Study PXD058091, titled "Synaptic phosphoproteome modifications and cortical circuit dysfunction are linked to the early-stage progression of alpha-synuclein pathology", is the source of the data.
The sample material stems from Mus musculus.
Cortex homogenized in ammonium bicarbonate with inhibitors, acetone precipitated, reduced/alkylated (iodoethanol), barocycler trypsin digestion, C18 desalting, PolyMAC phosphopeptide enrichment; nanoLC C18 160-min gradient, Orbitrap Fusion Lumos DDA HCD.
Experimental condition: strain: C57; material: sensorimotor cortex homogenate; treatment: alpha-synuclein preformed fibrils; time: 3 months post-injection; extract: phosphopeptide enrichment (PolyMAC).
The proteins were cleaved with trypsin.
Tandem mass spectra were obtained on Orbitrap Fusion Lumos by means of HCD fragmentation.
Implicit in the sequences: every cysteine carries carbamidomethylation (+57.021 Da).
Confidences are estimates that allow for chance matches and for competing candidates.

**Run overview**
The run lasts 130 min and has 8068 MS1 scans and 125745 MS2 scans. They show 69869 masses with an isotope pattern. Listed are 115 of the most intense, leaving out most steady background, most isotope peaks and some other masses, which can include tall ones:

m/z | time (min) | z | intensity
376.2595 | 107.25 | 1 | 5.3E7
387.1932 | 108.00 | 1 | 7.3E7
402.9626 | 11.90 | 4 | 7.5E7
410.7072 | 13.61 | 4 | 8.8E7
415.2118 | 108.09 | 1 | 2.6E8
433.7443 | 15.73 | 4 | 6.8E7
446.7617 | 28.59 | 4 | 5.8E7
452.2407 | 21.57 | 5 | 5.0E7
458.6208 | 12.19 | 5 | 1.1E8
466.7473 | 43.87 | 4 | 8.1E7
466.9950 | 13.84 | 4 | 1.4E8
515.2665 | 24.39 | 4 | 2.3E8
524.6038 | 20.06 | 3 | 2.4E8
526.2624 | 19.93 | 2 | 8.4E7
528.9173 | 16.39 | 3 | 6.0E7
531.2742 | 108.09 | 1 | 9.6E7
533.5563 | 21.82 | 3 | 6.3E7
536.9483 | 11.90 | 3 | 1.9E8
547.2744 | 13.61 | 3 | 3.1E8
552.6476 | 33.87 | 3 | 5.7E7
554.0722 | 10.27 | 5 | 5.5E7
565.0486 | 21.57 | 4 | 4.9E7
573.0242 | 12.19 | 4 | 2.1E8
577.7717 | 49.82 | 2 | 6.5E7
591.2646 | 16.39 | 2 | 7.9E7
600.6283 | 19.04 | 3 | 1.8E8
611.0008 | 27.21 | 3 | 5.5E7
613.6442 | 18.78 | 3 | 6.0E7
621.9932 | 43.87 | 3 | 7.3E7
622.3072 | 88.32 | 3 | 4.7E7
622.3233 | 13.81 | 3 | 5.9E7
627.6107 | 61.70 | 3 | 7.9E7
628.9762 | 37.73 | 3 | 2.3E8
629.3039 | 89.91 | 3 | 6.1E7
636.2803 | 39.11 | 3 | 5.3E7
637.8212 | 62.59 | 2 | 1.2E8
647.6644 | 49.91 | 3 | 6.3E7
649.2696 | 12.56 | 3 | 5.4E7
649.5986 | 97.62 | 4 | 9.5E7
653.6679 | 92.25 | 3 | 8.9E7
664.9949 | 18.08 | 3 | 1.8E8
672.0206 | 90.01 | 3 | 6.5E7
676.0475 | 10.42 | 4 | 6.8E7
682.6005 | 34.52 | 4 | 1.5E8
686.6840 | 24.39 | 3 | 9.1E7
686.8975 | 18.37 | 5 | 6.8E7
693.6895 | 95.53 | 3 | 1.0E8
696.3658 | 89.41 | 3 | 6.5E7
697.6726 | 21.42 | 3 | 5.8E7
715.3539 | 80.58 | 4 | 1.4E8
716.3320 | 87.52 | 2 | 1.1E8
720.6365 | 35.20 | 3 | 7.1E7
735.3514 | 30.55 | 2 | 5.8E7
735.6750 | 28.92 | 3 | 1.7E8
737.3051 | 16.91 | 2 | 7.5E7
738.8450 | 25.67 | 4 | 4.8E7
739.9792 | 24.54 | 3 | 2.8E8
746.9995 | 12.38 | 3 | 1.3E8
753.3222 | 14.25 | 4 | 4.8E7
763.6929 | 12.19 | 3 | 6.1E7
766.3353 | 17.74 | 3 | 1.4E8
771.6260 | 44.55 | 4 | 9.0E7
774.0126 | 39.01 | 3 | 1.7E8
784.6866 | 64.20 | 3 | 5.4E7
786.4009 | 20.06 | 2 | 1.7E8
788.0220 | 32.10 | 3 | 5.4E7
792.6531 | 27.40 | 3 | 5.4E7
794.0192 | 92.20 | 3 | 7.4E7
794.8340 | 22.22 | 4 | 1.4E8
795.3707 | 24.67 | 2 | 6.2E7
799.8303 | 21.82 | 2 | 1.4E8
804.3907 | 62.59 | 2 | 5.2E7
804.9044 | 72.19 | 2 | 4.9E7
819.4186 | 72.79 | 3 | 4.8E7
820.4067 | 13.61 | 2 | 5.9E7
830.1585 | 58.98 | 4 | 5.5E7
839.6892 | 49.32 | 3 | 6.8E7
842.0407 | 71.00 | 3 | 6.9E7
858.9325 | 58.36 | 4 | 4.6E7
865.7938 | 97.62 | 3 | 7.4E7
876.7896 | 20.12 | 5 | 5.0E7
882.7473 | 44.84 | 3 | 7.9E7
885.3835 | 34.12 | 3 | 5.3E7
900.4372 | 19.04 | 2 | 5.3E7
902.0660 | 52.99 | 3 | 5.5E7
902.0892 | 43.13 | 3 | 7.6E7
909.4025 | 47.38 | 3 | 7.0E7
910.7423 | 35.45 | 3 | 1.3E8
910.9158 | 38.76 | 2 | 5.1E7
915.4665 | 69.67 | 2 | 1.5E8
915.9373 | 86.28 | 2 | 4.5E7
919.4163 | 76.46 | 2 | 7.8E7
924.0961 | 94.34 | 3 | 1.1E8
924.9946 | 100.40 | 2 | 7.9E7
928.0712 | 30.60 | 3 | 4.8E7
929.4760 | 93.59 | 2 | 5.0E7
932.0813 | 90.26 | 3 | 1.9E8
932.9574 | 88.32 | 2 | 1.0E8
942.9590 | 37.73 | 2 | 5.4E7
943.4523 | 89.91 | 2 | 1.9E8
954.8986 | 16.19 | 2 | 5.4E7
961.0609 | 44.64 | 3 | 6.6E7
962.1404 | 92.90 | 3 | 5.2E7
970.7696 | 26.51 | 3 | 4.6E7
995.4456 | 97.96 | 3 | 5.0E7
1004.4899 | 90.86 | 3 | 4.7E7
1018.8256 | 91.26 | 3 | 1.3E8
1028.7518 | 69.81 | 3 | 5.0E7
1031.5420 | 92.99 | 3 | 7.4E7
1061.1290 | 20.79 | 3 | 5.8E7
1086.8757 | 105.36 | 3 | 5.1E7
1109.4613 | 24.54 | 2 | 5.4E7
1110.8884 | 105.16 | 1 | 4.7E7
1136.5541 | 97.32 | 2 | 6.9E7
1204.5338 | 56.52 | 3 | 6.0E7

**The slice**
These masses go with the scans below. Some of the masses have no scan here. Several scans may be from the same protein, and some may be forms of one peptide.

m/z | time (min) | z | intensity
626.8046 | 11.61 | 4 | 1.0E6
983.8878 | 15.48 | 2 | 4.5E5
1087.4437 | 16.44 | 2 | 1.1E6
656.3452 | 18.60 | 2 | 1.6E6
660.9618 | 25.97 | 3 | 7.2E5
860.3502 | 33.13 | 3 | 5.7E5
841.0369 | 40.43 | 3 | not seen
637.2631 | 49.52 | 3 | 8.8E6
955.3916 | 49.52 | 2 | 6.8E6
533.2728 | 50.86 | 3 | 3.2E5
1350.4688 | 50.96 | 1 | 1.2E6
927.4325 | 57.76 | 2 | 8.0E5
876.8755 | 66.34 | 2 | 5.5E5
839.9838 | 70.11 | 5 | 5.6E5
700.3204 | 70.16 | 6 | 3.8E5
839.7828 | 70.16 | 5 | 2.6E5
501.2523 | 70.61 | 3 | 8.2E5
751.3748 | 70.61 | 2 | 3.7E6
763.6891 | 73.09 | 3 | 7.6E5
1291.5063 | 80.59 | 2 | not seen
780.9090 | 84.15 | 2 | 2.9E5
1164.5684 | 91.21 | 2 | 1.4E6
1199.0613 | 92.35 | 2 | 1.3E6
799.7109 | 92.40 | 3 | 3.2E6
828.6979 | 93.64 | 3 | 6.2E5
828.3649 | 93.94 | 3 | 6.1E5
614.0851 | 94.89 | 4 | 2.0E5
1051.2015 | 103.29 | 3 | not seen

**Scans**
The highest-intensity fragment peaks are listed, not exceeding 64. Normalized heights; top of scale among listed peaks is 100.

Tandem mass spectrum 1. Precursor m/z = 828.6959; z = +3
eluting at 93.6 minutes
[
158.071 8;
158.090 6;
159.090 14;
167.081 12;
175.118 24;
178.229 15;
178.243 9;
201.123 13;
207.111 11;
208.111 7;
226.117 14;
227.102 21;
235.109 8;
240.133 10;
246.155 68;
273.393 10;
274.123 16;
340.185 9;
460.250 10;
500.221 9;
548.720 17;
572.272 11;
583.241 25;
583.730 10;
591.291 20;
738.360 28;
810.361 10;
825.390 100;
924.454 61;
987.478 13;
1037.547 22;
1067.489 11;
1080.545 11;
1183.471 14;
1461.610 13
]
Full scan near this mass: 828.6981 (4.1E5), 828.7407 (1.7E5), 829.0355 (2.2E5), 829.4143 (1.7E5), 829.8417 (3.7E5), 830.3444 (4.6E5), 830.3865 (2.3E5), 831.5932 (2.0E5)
Annotated peaks:
- y1 +R, 175.118
- y2 +A, 246.155
- y4 +VD, 460.250
- y5 +M, 591.291
- y6 +F, 738.360
- y7 +S, 825.390
- y8 +V, 924.454
- y9 +L, 1037.547
- y1-17, 158.090
- SF-28 internal, 207.111
- SF internal, 235.109
- CL internal, 274.123
Proposed peptide: SS[Phospho]PCLDRDNSSFLVSFMVDAR picked at isotope +1
Confidence: 55%
Next best: SSPCLDRDNS[Phospho]SFLVSFMVDAR picked at isotope +1 (confidence 15%); S[Phospho]SPCLDRDNSSFLVSFMVDAR picked at isotope +1 (confidence 10%); SSPCLDRDNSS[Phospho]FLVSFMVDAR picked at isotope +1 (confidence 10%)
From: Ankyrin 2, brain (Ank2, A0A1D5RLB2)

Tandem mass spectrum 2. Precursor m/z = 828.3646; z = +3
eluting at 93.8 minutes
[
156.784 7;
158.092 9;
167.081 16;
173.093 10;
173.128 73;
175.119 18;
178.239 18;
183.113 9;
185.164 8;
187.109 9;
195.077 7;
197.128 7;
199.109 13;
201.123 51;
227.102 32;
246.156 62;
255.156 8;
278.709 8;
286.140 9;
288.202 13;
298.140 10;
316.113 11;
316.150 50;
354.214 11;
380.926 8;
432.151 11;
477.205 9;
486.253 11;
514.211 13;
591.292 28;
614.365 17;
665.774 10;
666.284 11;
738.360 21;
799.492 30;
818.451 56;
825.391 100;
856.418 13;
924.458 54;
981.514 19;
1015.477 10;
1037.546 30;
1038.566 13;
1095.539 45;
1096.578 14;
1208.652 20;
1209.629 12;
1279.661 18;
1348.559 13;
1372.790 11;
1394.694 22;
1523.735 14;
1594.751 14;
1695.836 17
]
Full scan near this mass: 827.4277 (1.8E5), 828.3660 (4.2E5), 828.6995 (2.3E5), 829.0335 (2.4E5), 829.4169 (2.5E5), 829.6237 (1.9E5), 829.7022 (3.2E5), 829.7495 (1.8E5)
Annotated peaks:
- y1 +R, 175.119
- y2 +A, 246.156
- y5 +MVD, 591.292
- y6 +F, 738.360
- y7 +S, 825.391
- y8 +V, 924.458
- y9 +L, 1037.546
- y1-17, 158.092
- b9-98(2+), 514.211
- b12-98, 1348.559
- VDA internal, 286.140
Proposed peptide: SS[Phospho]PCLDRDNSSFLVSFMVDAR
Confidence: 45%
Next best: SSPCLDRDNS[Phospho]SFLVSFMVDAR (confidence 15%); S[Phospho]SPCLDRDNSSFLVSFMVDAR (confidence 15%); SSPCLDRDNSS[Phospho]FLVSFMVDAR (confidence 10%)
From: Ankyrin 2, brain (Ank2, A0A1D5RLB2)

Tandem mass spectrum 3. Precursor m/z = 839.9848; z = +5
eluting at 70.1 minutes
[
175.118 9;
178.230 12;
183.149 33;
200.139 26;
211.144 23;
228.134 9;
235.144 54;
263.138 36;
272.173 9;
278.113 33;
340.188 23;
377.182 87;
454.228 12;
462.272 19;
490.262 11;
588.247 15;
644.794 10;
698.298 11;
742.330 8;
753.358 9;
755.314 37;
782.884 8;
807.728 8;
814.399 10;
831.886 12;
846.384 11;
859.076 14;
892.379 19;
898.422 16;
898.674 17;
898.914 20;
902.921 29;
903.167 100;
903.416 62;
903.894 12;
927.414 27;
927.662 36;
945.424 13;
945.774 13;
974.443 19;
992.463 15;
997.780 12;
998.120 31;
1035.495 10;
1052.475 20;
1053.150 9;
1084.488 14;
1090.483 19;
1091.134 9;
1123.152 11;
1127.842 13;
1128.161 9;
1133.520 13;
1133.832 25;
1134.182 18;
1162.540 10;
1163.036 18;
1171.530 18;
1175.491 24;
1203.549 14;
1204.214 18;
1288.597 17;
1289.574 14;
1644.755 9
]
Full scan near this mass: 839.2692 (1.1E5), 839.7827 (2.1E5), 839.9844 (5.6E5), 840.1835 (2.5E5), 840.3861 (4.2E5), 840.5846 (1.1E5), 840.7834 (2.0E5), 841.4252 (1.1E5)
Annotated peaks:
- y1 +R, 175.118
- y6, 698.298
- y7 +G, 755.314
- y8 +H, 892.379
- y11 +GPE, 1175.491
- y11(2+), 588.247
- y12 +L, 1288.597
- y12(2+), 644.794
- y32(3+), 1203.549
- b2 +VY, 263.138
- b3 +N, 377.182
- b4 +I, 490.262
- y21-98(2+), 1162.540
- a2, 235.144
- a4, 462.272
- PLE internal, 340.188
- PLEN internal, 454.228
- y21-98(2+) M+1, 1163.036
Proposed peptide: VYNIPLENYASGSDHLGS[Phospho]HERPDKFLGPEHGMSSMSR picked at isotope +1
Confidence: 30%
Next best: VYNIPLENY[Phospho]ASGSDHLGSHERPDKFLGPEHGMSSMSR picked at isotope +1 (confidence 25%); VYNIPLENYAS[Phospho]GSDHLGSHERPDKFLGPEHGMSSMSR picked at isotope +1 (confidence 15%); VYNIPLENYASGS[Phospho]DHLGSHERPDKFLGPEHGMSSMSR picked at isotope +1 (confidence 15%)
From: Leucine-rich repeat-containing protein 7 (Lrrc7, Q80TE7)

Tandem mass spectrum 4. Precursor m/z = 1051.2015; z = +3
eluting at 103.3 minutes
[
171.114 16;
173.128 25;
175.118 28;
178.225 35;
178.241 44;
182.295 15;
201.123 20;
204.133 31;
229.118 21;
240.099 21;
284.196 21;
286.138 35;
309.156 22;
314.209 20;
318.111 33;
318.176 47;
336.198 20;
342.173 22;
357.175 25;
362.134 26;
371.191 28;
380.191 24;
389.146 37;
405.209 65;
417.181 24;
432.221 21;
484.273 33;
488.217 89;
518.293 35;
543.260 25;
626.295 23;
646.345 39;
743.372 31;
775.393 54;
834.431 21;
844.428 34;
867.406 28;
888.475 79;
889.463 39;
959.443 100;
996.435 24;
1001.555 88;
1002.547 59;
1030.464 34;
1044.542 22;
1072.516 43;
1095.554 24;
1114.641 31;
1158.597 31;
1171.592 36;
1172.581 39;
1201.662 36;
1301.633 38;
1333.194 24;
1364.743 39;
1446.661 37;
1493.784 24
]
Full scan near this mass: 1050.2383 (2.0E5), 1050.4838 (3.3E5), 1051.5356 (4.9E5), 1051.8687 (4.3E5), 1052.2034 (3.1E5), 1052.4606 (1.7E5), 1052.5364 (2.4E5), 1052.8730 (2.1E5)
Annotated peaks:
- y2 +GK, 204.133
- y3 +N, 318.176
- y4 +S, 405.209
- y5 +L, 518.293
- y6 +Q, 646.345
- y7 +E, 775.393
- y8 +I, 888.475
- y9 +I, 1001.555
- y10 +I, 1114.641
- y11 +S, 1201.662
- y12 +Y, 1364.743
- y13 +E, 1493.784
- b3 +VGE, 286.138
- b4 +M, 417.181
- b5 +A, 488.217
- b9, 867.406
- b10 +Y, 1030.464
- b14, 1446.661
- y18-17(2+), 1002.547
- TV-28 internal, 173.128
- TV internal, 201.123
- DL internal, 229.118
- PPN internal, 309.156
- SII internal, 314.209
- GEM internal, 318.111
- IEQ internal, 371.191
- APPN internal, 380.191
- GEMA internal, 389.146
- IIEQ internal, 484.273
Proposed peptide: VGEMAPPNAYTVTDLVEYSIIIEQLSNGK
Confidence: 99%
From: Dolichyl-diphosphooligosaccharide--protein glycosyltransferase 48 kDa subunit (Ddost, O54734)

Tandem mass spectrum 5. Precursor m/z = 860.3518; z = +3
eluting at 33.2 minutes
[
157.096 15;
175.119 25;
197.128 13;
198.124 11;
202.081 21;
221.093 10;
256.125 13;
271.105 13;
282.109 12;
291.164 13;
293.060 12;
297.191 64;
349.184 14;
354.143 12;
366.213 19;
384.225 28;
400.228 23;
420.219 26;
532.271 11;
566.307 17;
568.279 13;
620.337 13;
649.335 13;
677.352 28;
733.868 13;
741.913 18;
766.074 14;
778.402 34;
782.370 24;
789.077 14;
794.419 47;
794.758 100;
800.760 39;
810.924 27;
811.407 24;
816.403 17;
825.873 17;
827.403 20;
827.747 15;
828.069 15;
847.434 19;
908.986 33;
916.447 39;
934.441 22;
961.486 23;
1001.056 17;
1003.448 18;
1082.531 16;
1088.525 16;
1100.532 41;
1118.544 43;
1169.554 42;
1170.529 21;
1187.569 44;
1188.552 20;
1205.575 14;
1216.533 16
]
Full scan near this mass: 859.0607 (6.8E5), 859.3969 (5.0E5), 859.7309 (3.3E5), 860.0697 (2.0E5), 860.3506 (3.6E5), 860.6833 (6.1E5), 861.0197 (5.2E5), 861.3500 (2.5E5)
Annotated peaks:
- y1 +R, 175.119
- y3 +SS, 349.184
- y4 +A, 420.219
- y6 +SI, 620.337
- y7 +G, 677.352
- y8 +T, 778.402
- y12, 1216.533
- b2 +SN, 202.081
- y9-98, 847.434
- y10-98, 934.441
- y12-98, 1118.544
- y13-98, 1205.575
- b3-98, 271.105
- PAK internal, 297.191
- SPAK internal, 384.225
Proposed peptide: SNS[Phospho]T[Phospho]ETLSPAKSPSSS[Phospho]TGSIASSR
Confidence: 40%
Next best: SNS[Phospho]TETLS[Phospho]PAKSPS[Phospho]SSTGSIASSR (confidence 25%); SNST[Phospho]ETLS[Phospho]PAKSPS[Phospho]SSTGSIASSR (confidence 10%); SNS[Phospho]TET[Phospho]LSPAKSPS[Phospho]SSTGSIASSR (confidence 5%)
From: Disintegrin and metalloproteinase domain-containing protein 22 (Adam22, Q9R1V6)

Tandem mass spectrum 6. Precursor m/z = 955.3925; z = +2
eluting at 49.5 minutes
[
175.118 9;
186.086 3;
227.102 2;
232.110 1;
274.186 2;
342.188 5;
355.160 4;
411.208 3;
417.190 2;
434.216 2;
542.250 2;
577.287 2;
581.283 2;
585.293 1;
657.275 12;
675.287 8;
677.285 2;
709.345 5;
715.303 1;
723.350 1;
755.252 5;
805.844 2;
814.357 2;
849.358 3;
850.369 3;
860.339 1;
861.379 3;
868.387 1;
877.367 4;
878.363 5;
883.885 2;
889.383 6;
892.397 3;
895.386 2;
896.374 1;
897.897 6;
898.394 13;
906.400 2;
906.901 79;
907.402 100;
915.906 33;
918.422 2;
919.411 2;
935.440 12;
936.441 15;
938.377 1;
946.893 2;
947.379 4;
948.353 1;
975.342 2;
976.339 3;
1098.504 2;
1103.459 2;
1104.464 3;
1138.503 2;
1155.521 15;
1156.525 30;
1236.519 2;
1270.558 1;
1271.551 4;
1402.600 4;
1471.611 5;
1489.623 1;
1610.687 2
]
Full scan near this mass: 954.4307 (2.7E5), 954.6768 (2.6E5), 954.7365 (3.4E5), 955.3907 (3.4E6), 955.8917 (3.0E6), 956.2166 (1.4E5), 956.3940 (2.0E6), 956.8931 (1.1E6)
Annotated peaks:
- y1 +R, 175.118
- y2 +V, 274.186
- y3 +C, 434.216
- y4 +F, 581.283
- y5 +Q, 709.345
- y7 +PE, 935.440
- y8 +Y, 1098.504
- y9 +G, 1155.521
- y10 +D, 1270.558
- b2 +GQ, 186.086
- b3 +R, 342.188
- b6 +S[Phospho]MD, 755.252
- b8 +GY, 975.342
- y3-17, 417.190
- y7-17, 918.422
- y9-17, 1138.503
- b4-98, 411.208
- b5-98, 542.250
- b6-98, 657.275
- b8-98, 877.367
- b10-98, 1103.459
- precursor-98(2+), 906.400
- PEQ internal, 355.160
- b8 M+1, 976.339
Proposed peptide: GQRS[Phospho]MDGYPEQFCVR
Confidence: 99%
From: Leucine-rich repeat-containing protein 7 (Lrrc7, Q80TE7)

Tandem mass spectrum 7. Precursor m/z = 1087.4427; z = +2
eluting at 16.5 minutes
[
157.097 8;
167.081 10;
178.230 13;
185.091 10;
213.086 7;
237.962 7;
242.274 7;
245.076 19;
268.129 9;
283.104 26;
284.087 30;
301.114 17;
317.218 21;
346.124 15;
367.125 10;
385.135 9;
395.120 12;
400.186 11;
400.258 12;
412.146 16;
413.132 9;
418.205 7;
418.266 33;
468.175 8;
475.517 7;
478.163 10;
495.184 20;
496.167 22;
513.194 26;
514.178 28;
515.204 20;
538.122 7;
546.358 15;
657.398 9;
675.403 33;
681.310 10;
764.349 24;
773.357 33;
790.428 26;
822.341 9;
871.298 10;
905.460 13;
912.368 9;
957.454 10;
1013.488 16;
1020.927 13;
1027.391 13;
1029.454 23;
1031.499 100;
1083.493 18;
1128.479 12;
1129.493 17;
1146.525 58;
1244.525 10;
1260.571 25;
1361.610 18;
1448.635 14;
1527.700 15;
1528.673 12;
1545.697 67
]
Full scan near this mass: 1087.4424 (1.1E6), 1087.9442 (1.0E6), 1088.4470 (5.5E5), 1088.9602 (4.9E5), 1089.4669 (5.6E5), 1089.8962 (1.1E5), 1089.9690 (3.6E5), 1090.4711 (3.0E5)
Annotated peaks:
- y3 +GLK, 317.218
- y4 +T, 418.266
- y5 +K, 546.358
- y6 +E, 675.403
- y7 +D, 790.428
- y8 +D, 905.460
- y10 +GS[Phospho], 1129.493
- y11 +N[Deamidated], 1244.525
- y15(2+), 822.341
- b3 +QGD, 301.114
- y4-18, 400.258
- y6-18, 657.398
- y10-98, 1031.499
- y11-98, 1146.525
- y12-98, 1260.571
- y13-98, 1361.610
- y13-98(2+), 681.310
- y14-98, 1448.635
- y15-98, 1545.697
- y15-98(2+), 773.357
- b3-18, 283.104
- b3-17, 284.087
- b4-18, 412.146
- b4-17, 413.132
- b5-18, 513.194
- b5-17, 514.178
- b9-18, 912.368
- b10-18, 1027.391
- PS-28 internal, 157.097
- PS-18 internal, 167.081
- PS internal, 185.091
- DE internal, 245.076
- DET internal, 346.124
- PSTN internal, 400.186
Proposed peptide: QGDETPSTNN[Deamidated]GS[Phospho]DDEKTGLK
Confidence: 90%
From: Rab GTPase-activating protein 1 (Rabgap1, A2AWA9)

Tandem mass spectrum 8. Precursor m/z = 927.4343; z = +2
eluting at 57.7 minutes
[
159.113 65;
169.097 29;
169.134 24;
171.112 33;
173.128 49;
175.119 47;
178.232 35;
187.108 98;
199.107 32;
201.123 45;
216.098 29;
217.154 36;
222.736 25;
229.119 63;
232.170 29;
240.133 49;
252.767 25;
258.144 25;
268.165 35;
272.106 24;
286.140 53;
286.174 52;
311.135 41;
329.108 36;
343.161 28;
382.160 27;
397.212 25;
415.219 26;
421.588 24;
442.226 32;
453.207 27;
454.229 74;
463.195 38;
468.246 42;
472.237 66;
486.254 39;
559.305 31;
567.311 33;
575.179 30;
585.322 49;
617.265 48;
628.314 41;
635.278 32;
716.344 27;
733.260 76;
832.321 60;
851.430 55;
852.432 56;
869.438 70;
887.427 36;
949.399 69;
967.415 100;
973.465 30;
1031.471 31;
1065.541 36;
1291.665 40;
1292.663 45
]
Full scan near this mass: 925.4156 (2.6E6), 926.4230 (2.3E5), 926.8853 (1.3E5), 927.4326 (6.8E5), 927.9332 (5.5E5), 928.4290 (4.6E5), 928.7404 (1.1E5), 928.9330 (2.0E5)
Annotated peaks:
- y2 +VV, 217.154
- y6, 559.305
- y10, 967.415
- b2 +SV, 187.108
- b3 +V, 286.174
- b4 +E, 415.219
- b5 +G, 472.237
- b6 +I, 585.322
- y10-18, 949.399
- b2-18, 169.097
- b3-18, 268.165
- b4-18, 397.212
- b5-18, 454.229
- b6-18, 567.311
- b9-18, 869.438
- a2, 159.113
- GIS-18 internal, 240.133
- GIS internal, 258.144
- VEG internal, 286.140
- PSGT internal, 343.161
- PSGTV internal, 442.226
Proposed peptide: SVVEGISSQPGSS[Phospho]PSGTVV
Confidence: 65%
Next best: SVVEGISSQPGS[Phospho]SPSGTVV (confidence 10%); SVVEGISS[Phospho]QPGSSPSGTVV (confidence 10%)
From: Dystrophia myotonica WD repeat-containing protein (Dmwd, Q08274)

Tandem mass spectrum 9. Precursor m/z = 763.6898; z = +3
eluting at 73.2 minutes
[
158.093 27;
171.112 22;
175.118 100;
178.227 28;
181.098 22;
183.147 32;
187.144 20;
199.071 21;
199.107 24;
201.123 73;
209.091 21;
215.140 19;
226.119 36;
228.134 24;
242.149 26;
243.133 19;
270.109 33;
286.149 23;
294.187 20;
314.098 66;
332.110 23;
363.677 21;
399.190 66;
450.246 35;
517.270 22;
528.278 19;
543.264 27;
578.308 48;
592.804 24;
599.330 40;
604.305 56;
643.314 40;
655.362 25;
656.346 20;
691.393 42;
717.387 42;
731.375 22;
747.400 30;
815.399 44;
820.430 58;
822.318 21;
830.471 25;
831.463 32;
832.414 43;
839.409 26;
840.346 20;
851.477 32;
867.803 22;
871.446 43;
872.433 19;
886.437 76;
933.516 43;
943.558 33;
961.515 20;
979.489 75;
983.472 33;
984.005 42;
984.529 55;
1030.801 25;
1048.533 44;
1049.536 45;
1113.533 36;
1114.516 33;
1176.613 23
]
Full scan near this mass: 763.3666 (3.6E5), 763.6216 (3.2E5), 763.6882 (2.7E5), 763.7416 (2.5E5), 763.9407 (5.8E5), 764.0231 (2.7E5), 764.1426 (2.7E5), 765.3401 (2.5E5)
Annotated peaks:
- y1 +R, 175.118
- y4 +NLD, 517.270
- y5 +S, 604.305
- y6 +I, 717.387
- y7 +D, 832.414
- y8 +F, 979.489
- b3(2+) +RGT, 158.093
- b7, 643.314
- b9 +TA, 815.399
- b10 +A, 886.437
- b8-18(2+), 363.677
- b13-98, 1113.533
Proposed peptide: RGTGGVDTAAT[Phospho]GSVFDISNLDR
Confidence: 65%
Next best: RGTGGVDTAATGS[Phospho]VFDISNLDR (confidence 35%)
From: Creatine kinase U-type, mitochondrial (Ckmt1, P30275)

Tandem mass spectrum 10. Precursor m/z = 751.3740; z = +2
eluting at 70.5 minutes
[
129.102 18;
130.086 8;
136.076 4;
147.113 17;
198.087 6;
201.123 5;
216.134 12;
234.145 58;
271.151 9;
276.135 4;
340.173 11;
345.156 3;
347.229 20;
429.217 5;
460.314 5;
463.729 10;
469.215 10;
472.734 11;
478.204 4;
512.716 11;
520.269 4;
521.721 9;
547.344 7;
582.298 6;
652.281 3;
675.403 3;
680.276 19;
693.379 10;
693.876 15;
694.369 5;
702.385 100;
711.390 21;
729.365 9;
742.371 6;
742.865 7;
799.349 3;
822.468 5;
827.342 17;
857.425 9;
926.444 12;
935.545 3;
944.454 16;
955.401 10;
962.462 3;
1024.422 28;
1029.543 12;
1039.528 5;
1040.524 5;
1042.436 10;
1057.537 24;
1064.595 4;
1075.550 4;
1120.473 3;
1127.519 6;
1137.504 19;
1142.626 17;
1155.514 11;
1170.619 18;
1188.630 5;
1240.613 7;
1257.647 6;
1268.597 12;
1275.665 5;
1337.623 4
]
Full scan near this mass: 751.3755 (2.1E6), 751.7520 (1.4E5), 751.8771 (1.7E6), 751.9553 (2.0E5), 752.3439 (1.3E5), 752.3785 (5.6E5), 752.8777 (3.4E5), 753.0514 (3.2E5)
Annotated peaks:
- y1 +K, 147.113
- y2 +S, 234.145
- y3 +I, 347.229
- y4 +L, 460.314
- y5 +S, 547.344
- y6 +Q, 675.403
- y7 +F, 822.468
- y8 +L, 935.545
- y9 +E, 1064.595
- b2 +RN, 271.151
- b5 +S[Phospho]EL, 680.276
- b6 +F, 827.342
- b7 +Q, 955.401
- b7(2+), 478.204
- b8 +S, 1042.436
- b8(2+), 521.721
- b9 +L, 1155.514
- b10 +I, 1268.597
- y1-18, 129.102
- y1-17, 130.086
- y2-18, 216.134
- b3-98, 340.173
- b4-98, 469.215
- b5-98, 582.298
- b6-98, 729.365
- b7-98, 857.425
- b7-98(2+), 429.217
- b8-98, 944.454
- b8-18, 1024.422
- b8-98(2+), 472.734
- b8-18(2+), 512.716
- b9-98, 1057.537
- b9-18, 1137.504
- b10-98, 1170.619
- b11-98, 1257.647
- b11-18, 1337.623
- a5, 652.281
- a6, 799.349
- a9, 1127.519
- a10, 1240.613
- precursor-98(2+), 702.385
- precursor-18(2+), 742.371
- precursor-17(2+), 742.865
- SL internal, 201.123
- FQ internal, 276.135
Proposed peptide: RNS[Phospho]ELFQSLISK
Confidence: 99%
From: BTB/POZ domain-containing protein KCTD8 (Kctd8, Q50H33)

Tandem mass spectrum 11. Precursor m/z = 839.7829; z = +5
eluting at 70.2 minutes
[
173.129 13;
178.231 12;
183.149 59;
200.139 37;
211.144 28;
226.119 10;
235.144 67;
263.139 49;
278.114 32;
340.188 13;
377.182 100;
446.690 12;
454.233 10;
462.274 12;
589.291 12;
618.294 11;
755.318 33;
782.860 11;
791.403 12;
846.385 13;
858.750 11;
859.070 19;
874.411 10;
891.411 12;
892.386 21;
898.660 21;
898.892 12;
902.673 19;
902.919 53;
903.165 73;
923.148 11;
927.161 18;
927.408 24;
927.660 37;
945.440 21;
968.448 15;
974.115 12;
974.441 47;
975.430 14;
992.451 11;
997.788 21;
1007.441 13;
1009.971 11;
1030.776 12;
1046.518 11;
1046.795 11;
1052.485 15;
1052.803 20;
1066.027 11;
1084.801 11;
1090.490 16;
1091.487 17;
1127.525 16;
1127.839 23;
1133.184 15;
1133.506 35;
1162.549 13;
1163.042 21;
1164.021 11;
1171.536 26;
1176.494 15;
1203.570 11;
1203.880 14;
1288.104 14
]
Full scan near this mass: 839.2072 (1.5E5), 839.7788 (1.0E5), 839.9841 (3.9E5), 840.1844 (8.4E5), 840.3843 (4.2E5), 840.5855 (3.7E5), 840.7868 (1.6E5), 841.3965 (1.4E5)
Annotated peaks:
- y7, 755.318
- y8 +H, 892.386
- y8(2+), 446.690
- y21(2+), 1171.536
- y29(3+), 1084.801
- b2 +VY, 263.139
- b3 +N, 377.182
- b16(2+), 927.408
- y21-18(2+), 1162.549
- y21-17(2+), 1163.042
- y23-17(2+), 1288.104
- a2, 235.144
- PLE internal, 340.188
- PLEN internal, 454.233
Proposed peptide: VYNIPLENY[Phospho]ASGSDHLGSHERPDKFLGPEHGMSSMSR
Confidence: 40%
Next best: VYNIPLENYAS[Phospho]GSDHLGSHERPDKFLGPEHGMSSMSR (confidence 10%); VYNIPLENYASGS[Phospho]DHLGSHERPDKFLGPEHGMSSMSR (confidence 10%)
From: Leucine-rich repeat-containing protein 7 (Lrrc7, Q80TE7), if the peptide is right

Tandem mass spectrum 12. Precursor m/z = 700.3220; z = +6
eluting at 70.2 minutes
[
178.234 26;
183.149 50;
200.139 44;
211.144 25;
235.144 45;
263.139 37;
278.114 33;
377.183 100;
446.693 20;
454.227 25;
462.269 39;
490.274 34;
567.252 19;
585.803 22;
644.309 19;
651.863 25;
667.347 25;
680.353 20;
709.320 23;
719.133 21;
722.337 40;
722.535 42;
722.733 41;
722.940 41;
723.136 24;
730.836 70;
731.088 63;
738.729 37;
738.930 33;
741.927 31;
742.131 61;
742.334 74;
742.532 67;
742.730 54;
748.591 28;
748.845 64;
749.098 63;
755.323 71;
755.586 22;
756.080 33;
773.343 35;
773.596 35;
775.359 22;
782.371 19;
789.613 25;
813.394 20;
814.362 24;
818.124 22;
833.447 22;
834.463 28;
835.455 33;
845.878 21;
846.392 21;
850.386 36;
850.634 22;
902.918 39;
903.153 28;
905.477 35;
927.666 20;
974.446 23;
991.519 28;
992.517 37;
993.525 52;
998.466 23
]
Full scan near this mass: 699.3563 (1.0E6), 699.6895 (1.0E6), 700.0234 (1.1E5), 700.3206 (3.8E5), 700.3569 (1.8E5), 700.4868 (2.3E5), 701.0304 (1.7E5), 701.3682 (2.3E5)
Annotated peaks:
- y5, 567.252
- y7 +GM, 755.323
- y8(2+) +H, 446.693
- y14(2+), 782.371
- b2 +VY, 263.139
- b3 +N, 377.183
- b4 +I, 490.274
- y13-18(2+), 709.320
- a2, 235.144
- a4, 462.269
Proposed peptide: VYNIPLENY[Phospho]ASGSDHLGSHERPDKFLGPEHGMSSMSR picked at isotope +2
Confidence: 25%
Next best: VYNIPLENYAS[Phospho]GSDHLGSHERPDKFLGPEHGMSSMSR picked at isotope +2 (confidence 10%); VYNIPLENYASGS[Phospho]DHLGSHERPDKFLGPEHGMSSMSR picked at isotope +2 (confidence 10%); VYNIPLENYASGSDHLGS[Phospho]HERPDKFLGPEHGMSSMSR picked at isotope +2 (confidence 5%)
From: Leucine-rich repeat-containing protein 7 (Lrrc7, Q80TE7), if the peptide is right

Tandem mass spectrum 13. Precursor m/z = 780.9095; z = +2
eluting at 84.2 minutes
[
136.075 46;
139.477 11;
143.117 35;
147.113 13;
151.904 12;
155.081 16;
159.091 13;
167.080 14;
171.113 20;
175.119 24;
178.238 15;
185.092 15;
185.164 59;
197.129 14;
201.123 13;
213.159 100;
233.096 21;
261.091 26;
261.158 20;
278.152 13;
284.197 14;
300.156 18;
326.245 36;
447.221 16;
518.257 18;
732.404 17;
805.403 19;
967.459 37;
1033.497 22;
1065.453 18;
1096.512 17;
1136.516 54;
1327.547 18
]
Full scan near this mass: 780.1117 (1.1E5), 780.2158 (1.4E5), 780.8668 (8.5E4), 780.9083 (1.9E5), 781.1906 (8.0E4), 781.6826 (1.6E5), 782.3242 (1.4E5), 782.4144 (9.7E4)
Annotated peaks:
- y1 +K, 147.113
- y2 +N, 261.158
- y4 +AD, 447.221
- y5 +A, 518.257
- y9, 1065.453
- y10 +A, 1136.516
- b2 +IV, 213.159
- b3 +L, 326.245
- a2, 185.164
- VA-28 internal, 143.117
- VA internal, 171.113
- ME-28 internal, 233.096
- ME internal, 261.091
- LVA internal, 284.197
- Imm-W, 159.091
Proposed peptide: IVLVAMETWAADNK
Confidence: 99%
From: Disintegrin and metalloproteinase domain-containing protein 22 (Adam22, Q9R1V6)

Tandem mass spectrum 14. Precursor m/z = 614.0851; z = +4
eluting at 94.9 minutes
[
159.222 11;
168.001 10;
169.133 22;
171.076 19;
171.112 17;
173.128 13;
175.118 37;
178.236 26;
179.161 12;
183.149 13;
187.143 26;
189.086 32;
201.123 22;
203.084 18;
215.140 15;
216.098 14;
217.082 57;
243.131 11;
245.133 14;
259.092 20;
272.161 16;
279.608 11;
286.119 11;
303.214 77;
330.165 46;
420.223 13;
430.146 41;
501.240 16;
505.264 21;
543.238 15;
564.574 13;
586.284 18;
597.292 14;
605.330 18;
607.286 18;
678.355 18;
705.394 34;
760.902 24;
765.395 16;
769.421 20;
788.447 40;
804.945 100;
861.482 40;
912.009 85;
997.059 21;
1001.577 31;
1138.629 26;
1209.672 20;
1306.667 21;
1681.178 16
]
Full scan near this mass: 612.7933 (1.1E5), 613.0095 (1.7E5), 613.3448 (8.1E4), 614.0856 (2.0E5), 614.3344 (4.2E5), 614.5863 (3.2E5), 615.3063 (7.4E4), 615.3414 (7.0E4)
Annotated peaks:
- y1 +R, 175.118
- y2 +K, 303.214
- y9, 1001.577
- y10 +H, 1138.629
- y11 +A, 1209.672
- y11(2+), 605.330
- y13(2+) +SL, 705.394
- y14(2+) +Q, 769.421
- y15(2+) +A, 804.945
- y16(2+) +L, 861.482
- y17(2+) +T, 912.009
- y19(2+) +AV, 997.059
- b2 +TD, 217.082
- b3 +L, 330.165
- y14-17(2+), 760.902
- a2, 189.086
- AV internal, 171.112
- VT-28 internal, 173.128
- TL-28 internal, 187.143
- VT internal, 201.123
- MA internal, 203.084
- TL internal, 215.140
- QS internal, 216.098
- LM internal, 245.133
- AVT internal, 272.161
Proposed peptide: TDLMAVTLAQSLAHNVGIISDKR
Confidence: 99%
From: Disintegrin and metalloproteinase domain-containing protein 22 (Adam22, Q9R1V6)

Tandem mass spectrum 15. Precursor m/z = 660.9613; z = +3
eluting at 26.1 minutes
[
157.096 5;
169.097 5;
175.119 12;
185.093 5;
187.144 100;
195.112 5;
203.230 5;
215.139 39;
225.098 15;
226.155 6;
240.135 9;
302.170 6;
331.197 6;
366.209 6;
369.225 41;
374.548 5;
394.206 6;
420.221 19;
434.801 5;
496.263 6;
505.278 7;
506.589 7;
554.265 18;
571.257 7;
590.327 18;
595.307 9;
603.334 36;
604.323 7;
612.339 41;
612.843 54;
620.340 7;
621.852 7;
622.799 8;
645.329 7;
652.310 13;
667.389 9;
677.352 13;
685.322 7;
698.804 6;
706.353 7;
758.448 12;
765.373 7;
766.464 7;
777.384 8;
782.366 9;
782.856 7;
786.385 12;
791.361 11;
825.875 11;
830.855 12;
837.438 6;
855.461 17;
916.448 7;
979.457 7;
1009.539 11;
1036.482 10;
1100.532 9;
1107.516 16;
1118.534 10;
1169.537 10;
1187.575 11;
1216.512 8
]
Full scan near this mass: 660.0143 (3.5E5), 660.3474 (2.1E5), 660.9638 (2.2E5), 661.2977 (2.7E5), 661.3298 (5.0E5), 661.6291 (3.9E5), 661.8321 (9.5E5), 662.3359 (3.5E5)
Annotated peaks:
- y1 +R, 175.119
- y4 +ASS, 420.221
- y6 +SI, 620.340
- y7 +G, 677.352
- y12, 1216.512
- b2 +TL, 215.139
- b3 +S, 302.170
- b10, 1036.482
- y12-98, 1118.534
- y16-98(2+), 791.361
- b7-98, 667.389
- a2, 187.144
Proposed peptide: TLSPAKS[Phospho]PSSS[Phospho]TGSIASSR
Confidence: 30%
Next best: TLSPAKS[Phospho]PSS[Phospho]STGSIASSR (confidence 20%); TLSPAKS[Phospho]PSSST[Phospho]GSIASSR (confidence 15%); TLSPAKS[Phospho]PS[Phospho]SSTGSIASSR (confidence 10%)
From: Disintegrin and metalloproteinase domain-containing protein 22 (Adam22, Q9R1V6), if the peptide is right

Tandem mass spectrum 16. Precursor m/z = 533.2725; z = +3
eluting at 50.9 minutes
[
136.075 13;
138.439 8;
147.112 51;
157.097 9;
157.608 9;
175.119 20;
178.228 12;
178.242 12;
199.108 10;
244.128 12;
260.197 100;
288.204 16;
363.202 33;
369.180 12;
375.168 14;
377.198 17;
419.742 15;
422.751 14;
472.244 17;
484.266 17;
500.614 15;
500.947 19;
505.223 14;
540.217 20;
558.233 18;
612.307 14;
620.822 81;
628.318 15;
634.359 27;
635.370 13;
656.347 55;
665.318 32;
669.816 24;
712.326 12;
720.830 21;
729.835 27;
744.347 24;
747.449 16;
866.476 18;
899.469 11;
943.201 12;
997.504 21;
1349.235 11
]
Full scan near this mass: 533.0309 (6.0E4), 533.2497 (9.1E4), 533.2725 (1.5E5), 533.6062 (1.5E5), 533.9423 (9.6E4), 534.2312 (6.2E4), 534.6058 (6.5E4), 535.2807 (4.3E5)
Annotated peaks:
- y1 +K, 147.112
- y2 +I, 260.197
- y5 +MKD, 634.359
- y6 +L, 747.449
- y7(2+) +P, 422.751
- b10(2+), 612.307
- b11(2+) +D, 669.816
- b6-98, 656.347
- b7-98(2+), 377.198
- b8-98, 866.476
- b9-98, 997.504
- b11-98(2+), 620.822
- precursor-98(3+), 500.614
- KD internal, 244.128
- MKD internal, 375.168
- precursor-98(3+) M+1, 500.947
Proposed peptide: STERLS[Phospho]PLMKDIK
Confidence: 65%
Next best: S[Phospho]TERLSPLMKDIK (confidence 30%)
From: Leucine-rich repeat-containing protein 7 (Lrrc7, Q80TE7)

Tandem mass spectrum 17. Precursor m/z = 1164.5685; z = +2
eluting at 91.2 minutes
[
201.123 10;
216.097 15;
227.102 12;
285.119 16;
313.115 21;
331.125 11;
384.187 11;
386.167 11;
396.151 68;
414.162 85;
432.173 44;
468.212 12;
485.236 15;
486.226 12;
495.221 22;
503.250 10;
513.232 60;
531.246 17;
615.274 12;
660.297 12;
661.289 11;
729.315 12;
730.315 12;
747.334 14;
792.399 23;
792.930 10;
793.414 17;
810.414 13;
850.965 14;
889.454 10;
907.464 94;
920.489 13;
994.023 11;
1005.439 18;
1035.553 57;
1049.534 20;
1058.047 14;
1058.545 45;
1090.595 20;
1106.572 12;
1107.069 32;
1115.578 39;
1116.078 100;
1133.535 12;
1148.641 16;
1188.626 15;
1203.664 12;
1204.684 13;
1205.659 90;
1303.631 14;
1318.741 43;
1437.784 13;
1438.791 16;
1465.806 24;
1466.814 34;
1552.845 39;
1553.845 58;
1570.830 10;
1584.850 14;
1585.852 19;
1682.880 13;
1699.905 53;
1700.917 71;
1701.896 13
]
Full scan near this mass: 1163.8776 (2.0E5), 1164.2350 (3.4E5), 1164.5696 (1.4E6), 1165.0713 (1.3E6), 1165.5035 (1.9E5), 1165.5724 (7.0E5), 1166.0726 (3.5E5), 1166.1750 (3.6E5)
Annotated peaks:
- y9, 1005.439
- y10 +K, 1133.535
- y12 +GL, 1303.631
- b3 +ESN, 331.125
- b4 +T, 432.173
- b5 +V, 531.246
- y2-18, 227.102
- y8-98, 810.414
- y9-98, 907.464
- y10-98, 1035.553
- y11-98, 1148.641
- y12-98, 1205.659
- y13-98, 1318.741
- y14-98, 1465.806
- y15-98, 1552.845
- y16-98, 1699.905
- b3-18, 313.115
- b4-18, 414.162
- b5-18, 513.232
- b6-18, 660.297
- b6-17, 661.289
- b7-18, 747.334
- b20-98(2+), 1058.047
- precursor-98(2+), 1115.578
- TV internal, 201.123
- NT internal, 216.097
- precursor-98(2+) M+1, 1116.078
- y14-98 M+1, 1466.814
- y15-98 M+1, 1553.845
- y16-98 M+1, 1700.917
Proposed peptide: ESNTVFSFLGLKPRPAS[Phospho]TAEP
Confidence: 65%
Next best: ESNTVFSFLGLKPRPAST[Phospho]AEP (confidence 30%)
From: SH3 domain-binding glutamic acid-rich-like protein 2 (Sh3bgrl2, Q8BG73)

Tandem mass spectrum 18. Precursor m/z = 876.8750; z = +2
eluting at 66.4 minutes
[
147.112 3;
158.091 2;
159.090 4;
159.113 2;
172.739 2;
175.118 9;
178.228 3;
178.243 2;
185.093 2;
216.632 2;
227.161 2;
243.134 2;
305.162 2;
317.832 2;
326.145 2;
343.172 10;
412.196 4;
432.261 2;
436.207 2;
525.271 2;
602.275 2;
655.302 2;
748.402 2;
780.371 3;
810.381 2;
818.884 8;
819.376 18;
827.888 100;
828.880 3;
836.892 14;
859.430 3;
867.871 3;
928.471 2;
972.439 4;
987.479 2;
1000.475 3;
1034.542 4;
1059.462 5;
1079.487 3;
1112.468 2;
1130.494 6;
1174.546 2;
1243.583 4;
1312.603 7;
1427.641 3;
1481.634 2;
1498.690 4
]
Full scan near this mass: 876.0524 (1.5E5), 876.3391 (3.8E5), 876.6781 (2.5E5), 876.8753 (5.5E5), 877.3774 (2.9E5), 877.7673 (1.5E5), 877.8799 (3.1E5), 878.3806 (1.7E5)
Annotated peaks:
- y1 +R, 175.118
- y5, 655.302
- y8 +STE, 972.439
- y9 +S, 1059.462
- y10 +A, 1130.494
- y11 +L, 1243.583
- b3 +RAD, 343.172
- y1-17, 158.091
- y2-17, 305.162
- y3-17, 436.207
- y10-18, 1112.468
- y12-98, 1312.603
- y13-98, 1427.641
- y14-98, 1498.690
- b3-17, 326.145
- b4-98, 412.196
- b5-98, 525.271
- b10-98, 1000.475
- precursor-98(2+), 827.888
- precursor-18(2+), 867.871
Proposed peptide: RADS[Phospho]LASSTEMAMFR
Confidence: 99%
From: Leucine-rich repeat-containing protein 7 (Lrrc7, Q80TE7)

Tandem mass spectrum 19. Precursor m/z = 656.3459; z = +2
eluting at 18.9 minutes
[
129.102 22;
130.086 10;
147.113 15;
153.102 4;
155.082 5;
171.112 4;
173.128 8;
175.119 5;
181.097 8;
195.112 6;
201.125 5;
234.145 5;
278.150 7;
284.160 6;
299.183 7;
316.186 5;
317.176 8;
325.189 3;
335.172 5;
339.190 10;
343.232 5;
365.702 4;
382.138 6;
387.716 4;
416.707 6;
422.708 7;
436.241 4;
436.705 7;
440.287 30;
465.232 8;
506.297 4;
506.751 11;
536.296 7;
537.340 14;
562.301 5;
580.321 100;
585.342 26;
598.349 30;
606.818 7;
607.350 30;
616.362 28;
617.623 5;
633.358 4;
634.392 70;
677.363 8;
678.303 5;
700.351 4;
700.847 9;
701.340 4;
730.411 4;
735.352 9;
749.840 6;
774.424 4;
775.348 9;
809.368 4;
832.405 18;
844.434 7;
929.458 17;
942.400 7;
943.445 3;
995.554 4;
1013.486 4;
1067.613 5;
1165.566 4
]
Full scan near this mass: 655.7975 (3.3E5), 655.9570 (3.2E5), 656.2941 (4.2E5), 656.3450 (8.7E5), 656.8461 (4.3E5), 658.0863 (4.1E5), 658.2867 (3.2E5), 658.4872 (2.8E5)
Annotated peaks:
- y1 +K, 147.113
- y3 +PV, 343.232
- y4 +P, 440.287
- y5 +P, 537.340
- y6 +P, 634.392
- b3 +RAA, 299.183
- b6 +PTT[Phospho], 678.303
- b7 +P, 775.348
- b8(2+) +P, 436.705
- b11 +PPV, 1165.566
- y1-18, 129.102
- y1-17, 130.086
- b6-98, 580.321
- b7-98(2+), 339.190
- b8-98, 774.424
- b8-98(2+), 387.716
- b9-98(2+), 436.241
- precursor-98(2+), 607.350
- PP internal, 195.112
Proposed peptide: RAAPTT[Phospho]PPPPVK
Confidence: 50%
Next best: RAAPT[Phospho]TPPPPVK (confidence 45%)
From: NCK-interacting protein with SH3 domain (Nckipsd, Q9ESJ4)

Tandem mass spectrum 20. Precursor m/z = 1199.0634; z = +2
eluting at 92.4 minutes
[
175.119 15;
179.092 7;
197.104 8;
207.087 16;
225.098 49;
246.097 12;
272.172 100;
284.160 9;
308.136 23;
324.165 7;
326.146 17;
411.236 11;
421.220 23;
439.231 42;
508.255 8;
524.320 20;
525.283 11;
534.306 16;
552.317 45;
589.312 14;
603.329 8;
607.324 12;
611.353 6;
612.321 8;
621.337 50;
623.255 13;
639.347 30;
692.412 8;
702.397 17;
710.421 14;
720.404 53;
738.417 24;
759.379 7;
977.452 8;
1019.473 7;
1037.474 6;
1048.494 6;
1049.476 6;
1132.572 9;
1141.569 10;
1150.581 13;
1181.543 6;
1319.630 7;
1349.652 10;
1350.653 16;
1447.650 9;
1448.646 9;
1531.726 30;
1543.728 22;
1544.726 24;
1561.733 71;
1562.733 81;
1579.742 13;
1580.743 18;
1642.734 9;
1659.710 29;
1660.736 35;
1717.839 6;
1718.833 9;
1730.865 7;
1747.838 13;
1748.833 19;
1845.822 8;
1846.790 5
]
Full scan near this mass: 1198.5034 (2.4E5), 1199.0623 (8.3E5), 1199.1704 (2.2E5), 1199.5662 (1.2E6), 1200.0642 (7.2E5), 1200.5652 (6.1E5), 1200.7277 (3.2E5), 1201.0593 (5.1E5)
Annotated peaks:
- y1 +R, 175.119
- y2 +P, 272.172
- y5 +PSS[Phospho], 623.255
- y15, 1659.710
- y17 +SV, 1845.822
- b2 +HS, 225.098
- b3 +T, 326.146
- b4 +L, 439.231
- b5 +L, 552.317
- b6 +S, 639.347
- b7 +V, 738.417
- y5-98, 525.283
- y7-98, 759.379
- y9-98, 977.452
- y10-98, 1048.494
- y13-98, 1349.652
- y15-98, 1561.733
- y17-98, 1747.838
- b2-18, 207.087
- b3-18, 308.136
- b4-18, 421.220
- b5-18, 534.306
- b6-18, 621.337
- b7-18, 720.404
- a2, 197.104
- a4, 411.236
- a5, 524.320
- a6, 611.353
- a7, 710.421
- SVP internal, 284.160
- y13-98 M+1, 1350.653
- y15-98 M+1, 1562.733
- y17-98 M+1, 1748.833
Proposed peptide: HSTLLSVPDSTLASMFSPSS[Phospho]PR
Confidence: 95%
From: BTB/POZ domain-containing protein KCTD8 (Kctd8, Q50H33)

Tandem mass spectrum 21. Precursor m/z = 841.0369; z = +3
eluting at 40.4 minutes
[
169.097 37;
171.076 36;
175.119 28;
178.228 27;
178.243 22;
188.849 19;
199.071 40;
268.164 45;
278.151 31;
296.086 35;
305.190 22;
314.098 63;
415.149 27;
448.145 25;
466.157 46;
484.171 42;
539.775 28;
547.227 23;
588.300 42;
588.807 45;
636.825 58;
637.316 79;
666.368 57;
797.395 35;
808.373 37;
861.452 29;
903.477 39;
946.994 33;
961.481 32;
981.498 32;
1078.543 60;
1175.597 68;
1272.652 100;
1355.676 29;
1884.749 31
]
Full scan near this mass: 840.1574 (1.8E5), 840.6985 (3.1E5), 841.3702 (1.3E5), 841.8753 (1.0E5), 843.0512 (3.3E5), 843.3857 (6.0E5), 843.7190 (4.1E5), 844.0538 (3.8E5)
Annotated peaks: nothing assigned
Proposed peptide: unknown

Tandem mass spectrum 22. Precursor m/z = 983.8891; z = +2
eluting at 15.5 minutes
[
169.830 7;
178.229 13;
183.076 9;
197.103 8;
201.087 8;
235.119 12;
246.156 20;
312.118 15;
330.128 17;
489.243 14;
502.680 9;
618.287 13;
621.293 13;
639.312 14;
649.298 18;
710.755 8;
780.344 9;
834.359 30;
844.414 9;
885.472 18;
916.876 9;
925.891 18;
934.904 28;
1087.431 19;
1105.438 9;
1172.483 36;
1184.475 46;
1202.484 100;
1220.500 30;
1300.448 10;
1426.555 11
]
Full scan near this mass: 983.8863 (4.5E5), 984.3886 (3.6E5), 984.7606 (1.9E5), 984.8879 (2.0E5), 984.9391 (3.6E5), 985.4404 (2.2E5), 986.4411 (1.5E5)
Annotated peaks:
- y2 +AR, 246.156
- y4 +NE, 489.243
- y5 +E, 618.287
- y7 +SE, 834.359
- b2 +EA, 201.087
- b3 +E, 330.128
- y10-98, 1105.438
- y11-98, 1202.484
- y12-17(2+), 710.755
- b2-18, 183.076
- b3-18, 312.118
- b6-18, 649.298
- precursor-98(2+), 934.904
- HP internal, 235.119
Proposed peptide: EAELSHPS[Phospho]SDSEENEAR
Confidence: 50%
Next best: EAELSHPSS[Phospho]DSEENEAR (confidence 40%)
From: Transient receptor potential cation channel subfamily M member 3 (Trpm3, J9SQF3)

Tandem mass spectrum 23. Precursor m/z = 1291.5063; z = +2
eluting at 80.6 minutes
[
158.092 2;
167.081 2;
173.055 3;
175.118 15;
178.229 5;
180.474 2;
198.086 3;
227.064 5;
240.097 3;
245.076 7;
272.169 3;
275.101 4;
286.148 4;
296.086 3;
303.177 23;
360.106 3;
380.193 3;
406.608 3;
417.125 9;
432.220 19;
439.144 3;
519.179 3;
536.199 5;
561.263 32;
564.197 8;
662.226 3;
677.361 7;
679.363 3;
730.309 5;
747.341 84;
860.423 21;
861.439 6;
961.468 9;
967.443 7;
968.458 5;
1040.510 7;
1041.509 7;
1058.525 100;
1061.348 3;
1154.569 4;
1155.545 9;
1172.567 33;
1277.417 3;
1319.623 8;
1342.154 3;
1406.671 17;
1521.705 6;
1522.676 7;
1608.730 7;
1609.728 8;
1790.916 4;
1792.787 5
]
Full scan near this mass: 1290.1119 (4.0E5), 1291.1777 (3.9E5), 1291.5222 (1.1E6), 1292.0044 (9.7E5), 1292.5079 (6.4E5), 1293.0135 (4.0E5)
Annotated peaks:
- y1 +R, 175.118
- y2 +Q, 303.177
- y3 +E, 432.220
- y4 +E, 561.263
- y5 +W, 747.341
- y6 +L, 860.423
- y7 +T, 961.468
- y8 +P, 1058.525
- y9 +N, 1172.567
- y10 +F, 1319.623
- y11 +S, 1406.671
- y12 +D, 1521.705
- y13 +S, 1608.730
- b2 +GD, 173.055
- b4 +ED, 417.125
- b5 +F, 564.197
- y1-17, 158.092
- y2-17, 286.148
- y5-17, 730.309
- y8-18, 1040.510
- y8-17, 1041.509
- y9-18, 1154.569
- y9-17, 1155.545
- y15-98, 1792.787
- a5, 536.199
- DE-18 internal, 227.064
- DE internal, 245.076
- DED internal, 360.106
- y13 M+1, 1609.728
Proposed peptide: GDEDFQS[Phospho]DSDSFNPTLWEEQR
Confidence: 95%
From: Leucine-rich repeat-containing protein 7 (Lrrc7, Q80TE7)

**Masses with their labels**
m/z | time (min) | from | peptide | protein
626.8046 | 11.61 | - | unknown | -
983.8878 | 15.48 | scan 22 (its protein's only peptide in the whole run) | EAELSHPS[Phospho]SDSEENEAR (site uncertain) | Trpm3 (rests on one peptide)
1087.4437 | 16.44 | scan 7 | QGDETPSTNN[Deamidated]GS[Phospho]DDEKTGLK | Rabgap1
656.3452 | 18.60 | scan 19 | RAAPTT[Phospho]PPPPVK (site uncertain) | Nckipsd
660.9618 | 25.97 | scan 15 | TLSPAKS[Phospho]PSSS[Phospho]TGSIASSR (only a guess) | Adam22, if the peptide is right
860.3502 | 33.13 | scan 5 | SNS[Phospho]T[Phospho]ETLSPAKSPSSS[Phospho]TGSIASSR (site uncertain) | Adam22
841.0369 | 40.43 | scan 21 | unknown | -
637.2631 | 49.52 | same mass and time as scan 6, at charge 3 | GQRS[Phospho]MDGYPEQFCVR | Lrrc7
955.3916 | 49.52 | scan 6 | GQRS[Phospho]MDGYPEQFCVR | Lrrc7
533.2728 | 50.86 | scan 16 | STERLS[Phospho]PLMKDIK (site uncertain) | Lrrc7
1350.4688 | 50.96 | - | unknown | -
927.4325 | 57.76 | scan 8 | SVVEGISSQPGSS[Phospho]PSGTVV (site uncertain) | Dmwd
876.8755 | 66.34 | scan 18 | RADS[Phospho]LASSTEMAMFR | Lrrc7
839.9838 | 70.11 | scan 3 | VYNIPLENYASGSDHLGS[Phospho]HERPDKFLGPEHGMSSMSR picked at isotope +1 (site uncertain) | Lrrc7
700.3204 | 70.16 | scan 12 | VYNIPLENY[Phospho]ASGSDHLGSHERPDKFLGPEHGMSSMSR picked at isotope +2 (only a guess) | Lrrc7, if the peptide is right
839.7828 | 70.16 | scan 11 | VYNIPLENY[Phospho]ASGSDHLGSHERPDKFLGPEHGMSSMSR (only a guess) | Lrrc7, if the peptide is right
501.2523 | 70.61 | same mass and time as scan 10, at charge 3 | RNS[Phospho]ELFQSLISK | Kctd8
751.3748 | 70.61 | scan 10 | RNS[Phospho]ELFQSLISK | Kctd8
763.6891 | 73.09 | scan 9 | RGTGGVDTAAT[Phospho]GSVFDISNLDR (site uncertain) | Ckmt1
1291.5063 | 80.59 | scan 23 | GDEDFQS[Phospho]DSDSFNPTLWEEQR | Lrrc7
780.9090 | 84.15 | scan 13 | IVLVAMETWAADNK | Adam22
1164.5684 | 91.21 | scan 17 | ESNTVFSFLGLKPRPAS[Phospho]TAEP (site uncertain) | Sh3bgrl2
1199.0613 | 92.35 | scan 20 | HSTLLSVPDSTLASMFSPSS[Phospho]PR | Kctd8
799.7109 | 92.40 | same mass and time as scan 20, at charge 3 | HSTLLSVPDSTLASMFSPSS[Phospho]PR | Kctd8
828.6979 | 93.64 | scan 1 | SS[Phospho]PCLDRDNSSFLVSFMVDAR picked at isotope +1 (site uncertain) | Ank2
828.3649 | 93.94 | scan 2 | SS[Phospho]PCLDRDNSSFLVSFMVDAR (site uncertain) | Ank2
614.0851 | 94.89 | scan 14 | TDLMAVTLAQSLAHNVGIISDKR | Adam22
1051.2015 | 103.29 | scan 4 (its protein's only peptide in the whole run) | VGEMAPPNAYTVTDLVEYSIIIEQLSNGK | Ddost (rests on one peptide)

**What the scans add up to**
- Scans 3, 6, 16, 18 and 23: 5 peptides of Leucine-rich repeat-containing protein 7 (Lrrc7, Q80TE7). These scans cover residues 433-453, 928-940, 960-996, 1115-1129 and 1389-1403 of its 1490 residues. Scans 11 and 12 may belong here too.
- Scans 5, 13 and 14: 3 peptides of Disintegrin and metalloproteinase domain-containing protein 22 (Adam22, Q9R1V6). These scans cover residues 283-296, 361-383 and 853-876 of its 904 residues. Scan 15 may belong here too.
- Scans 10 and 20: 2 peptides of BTB/POZ domain-containing protein KCTD8 (Kctd8, Q50H33). These scans cover residues 59-80 and 411-422 of its 476 residues.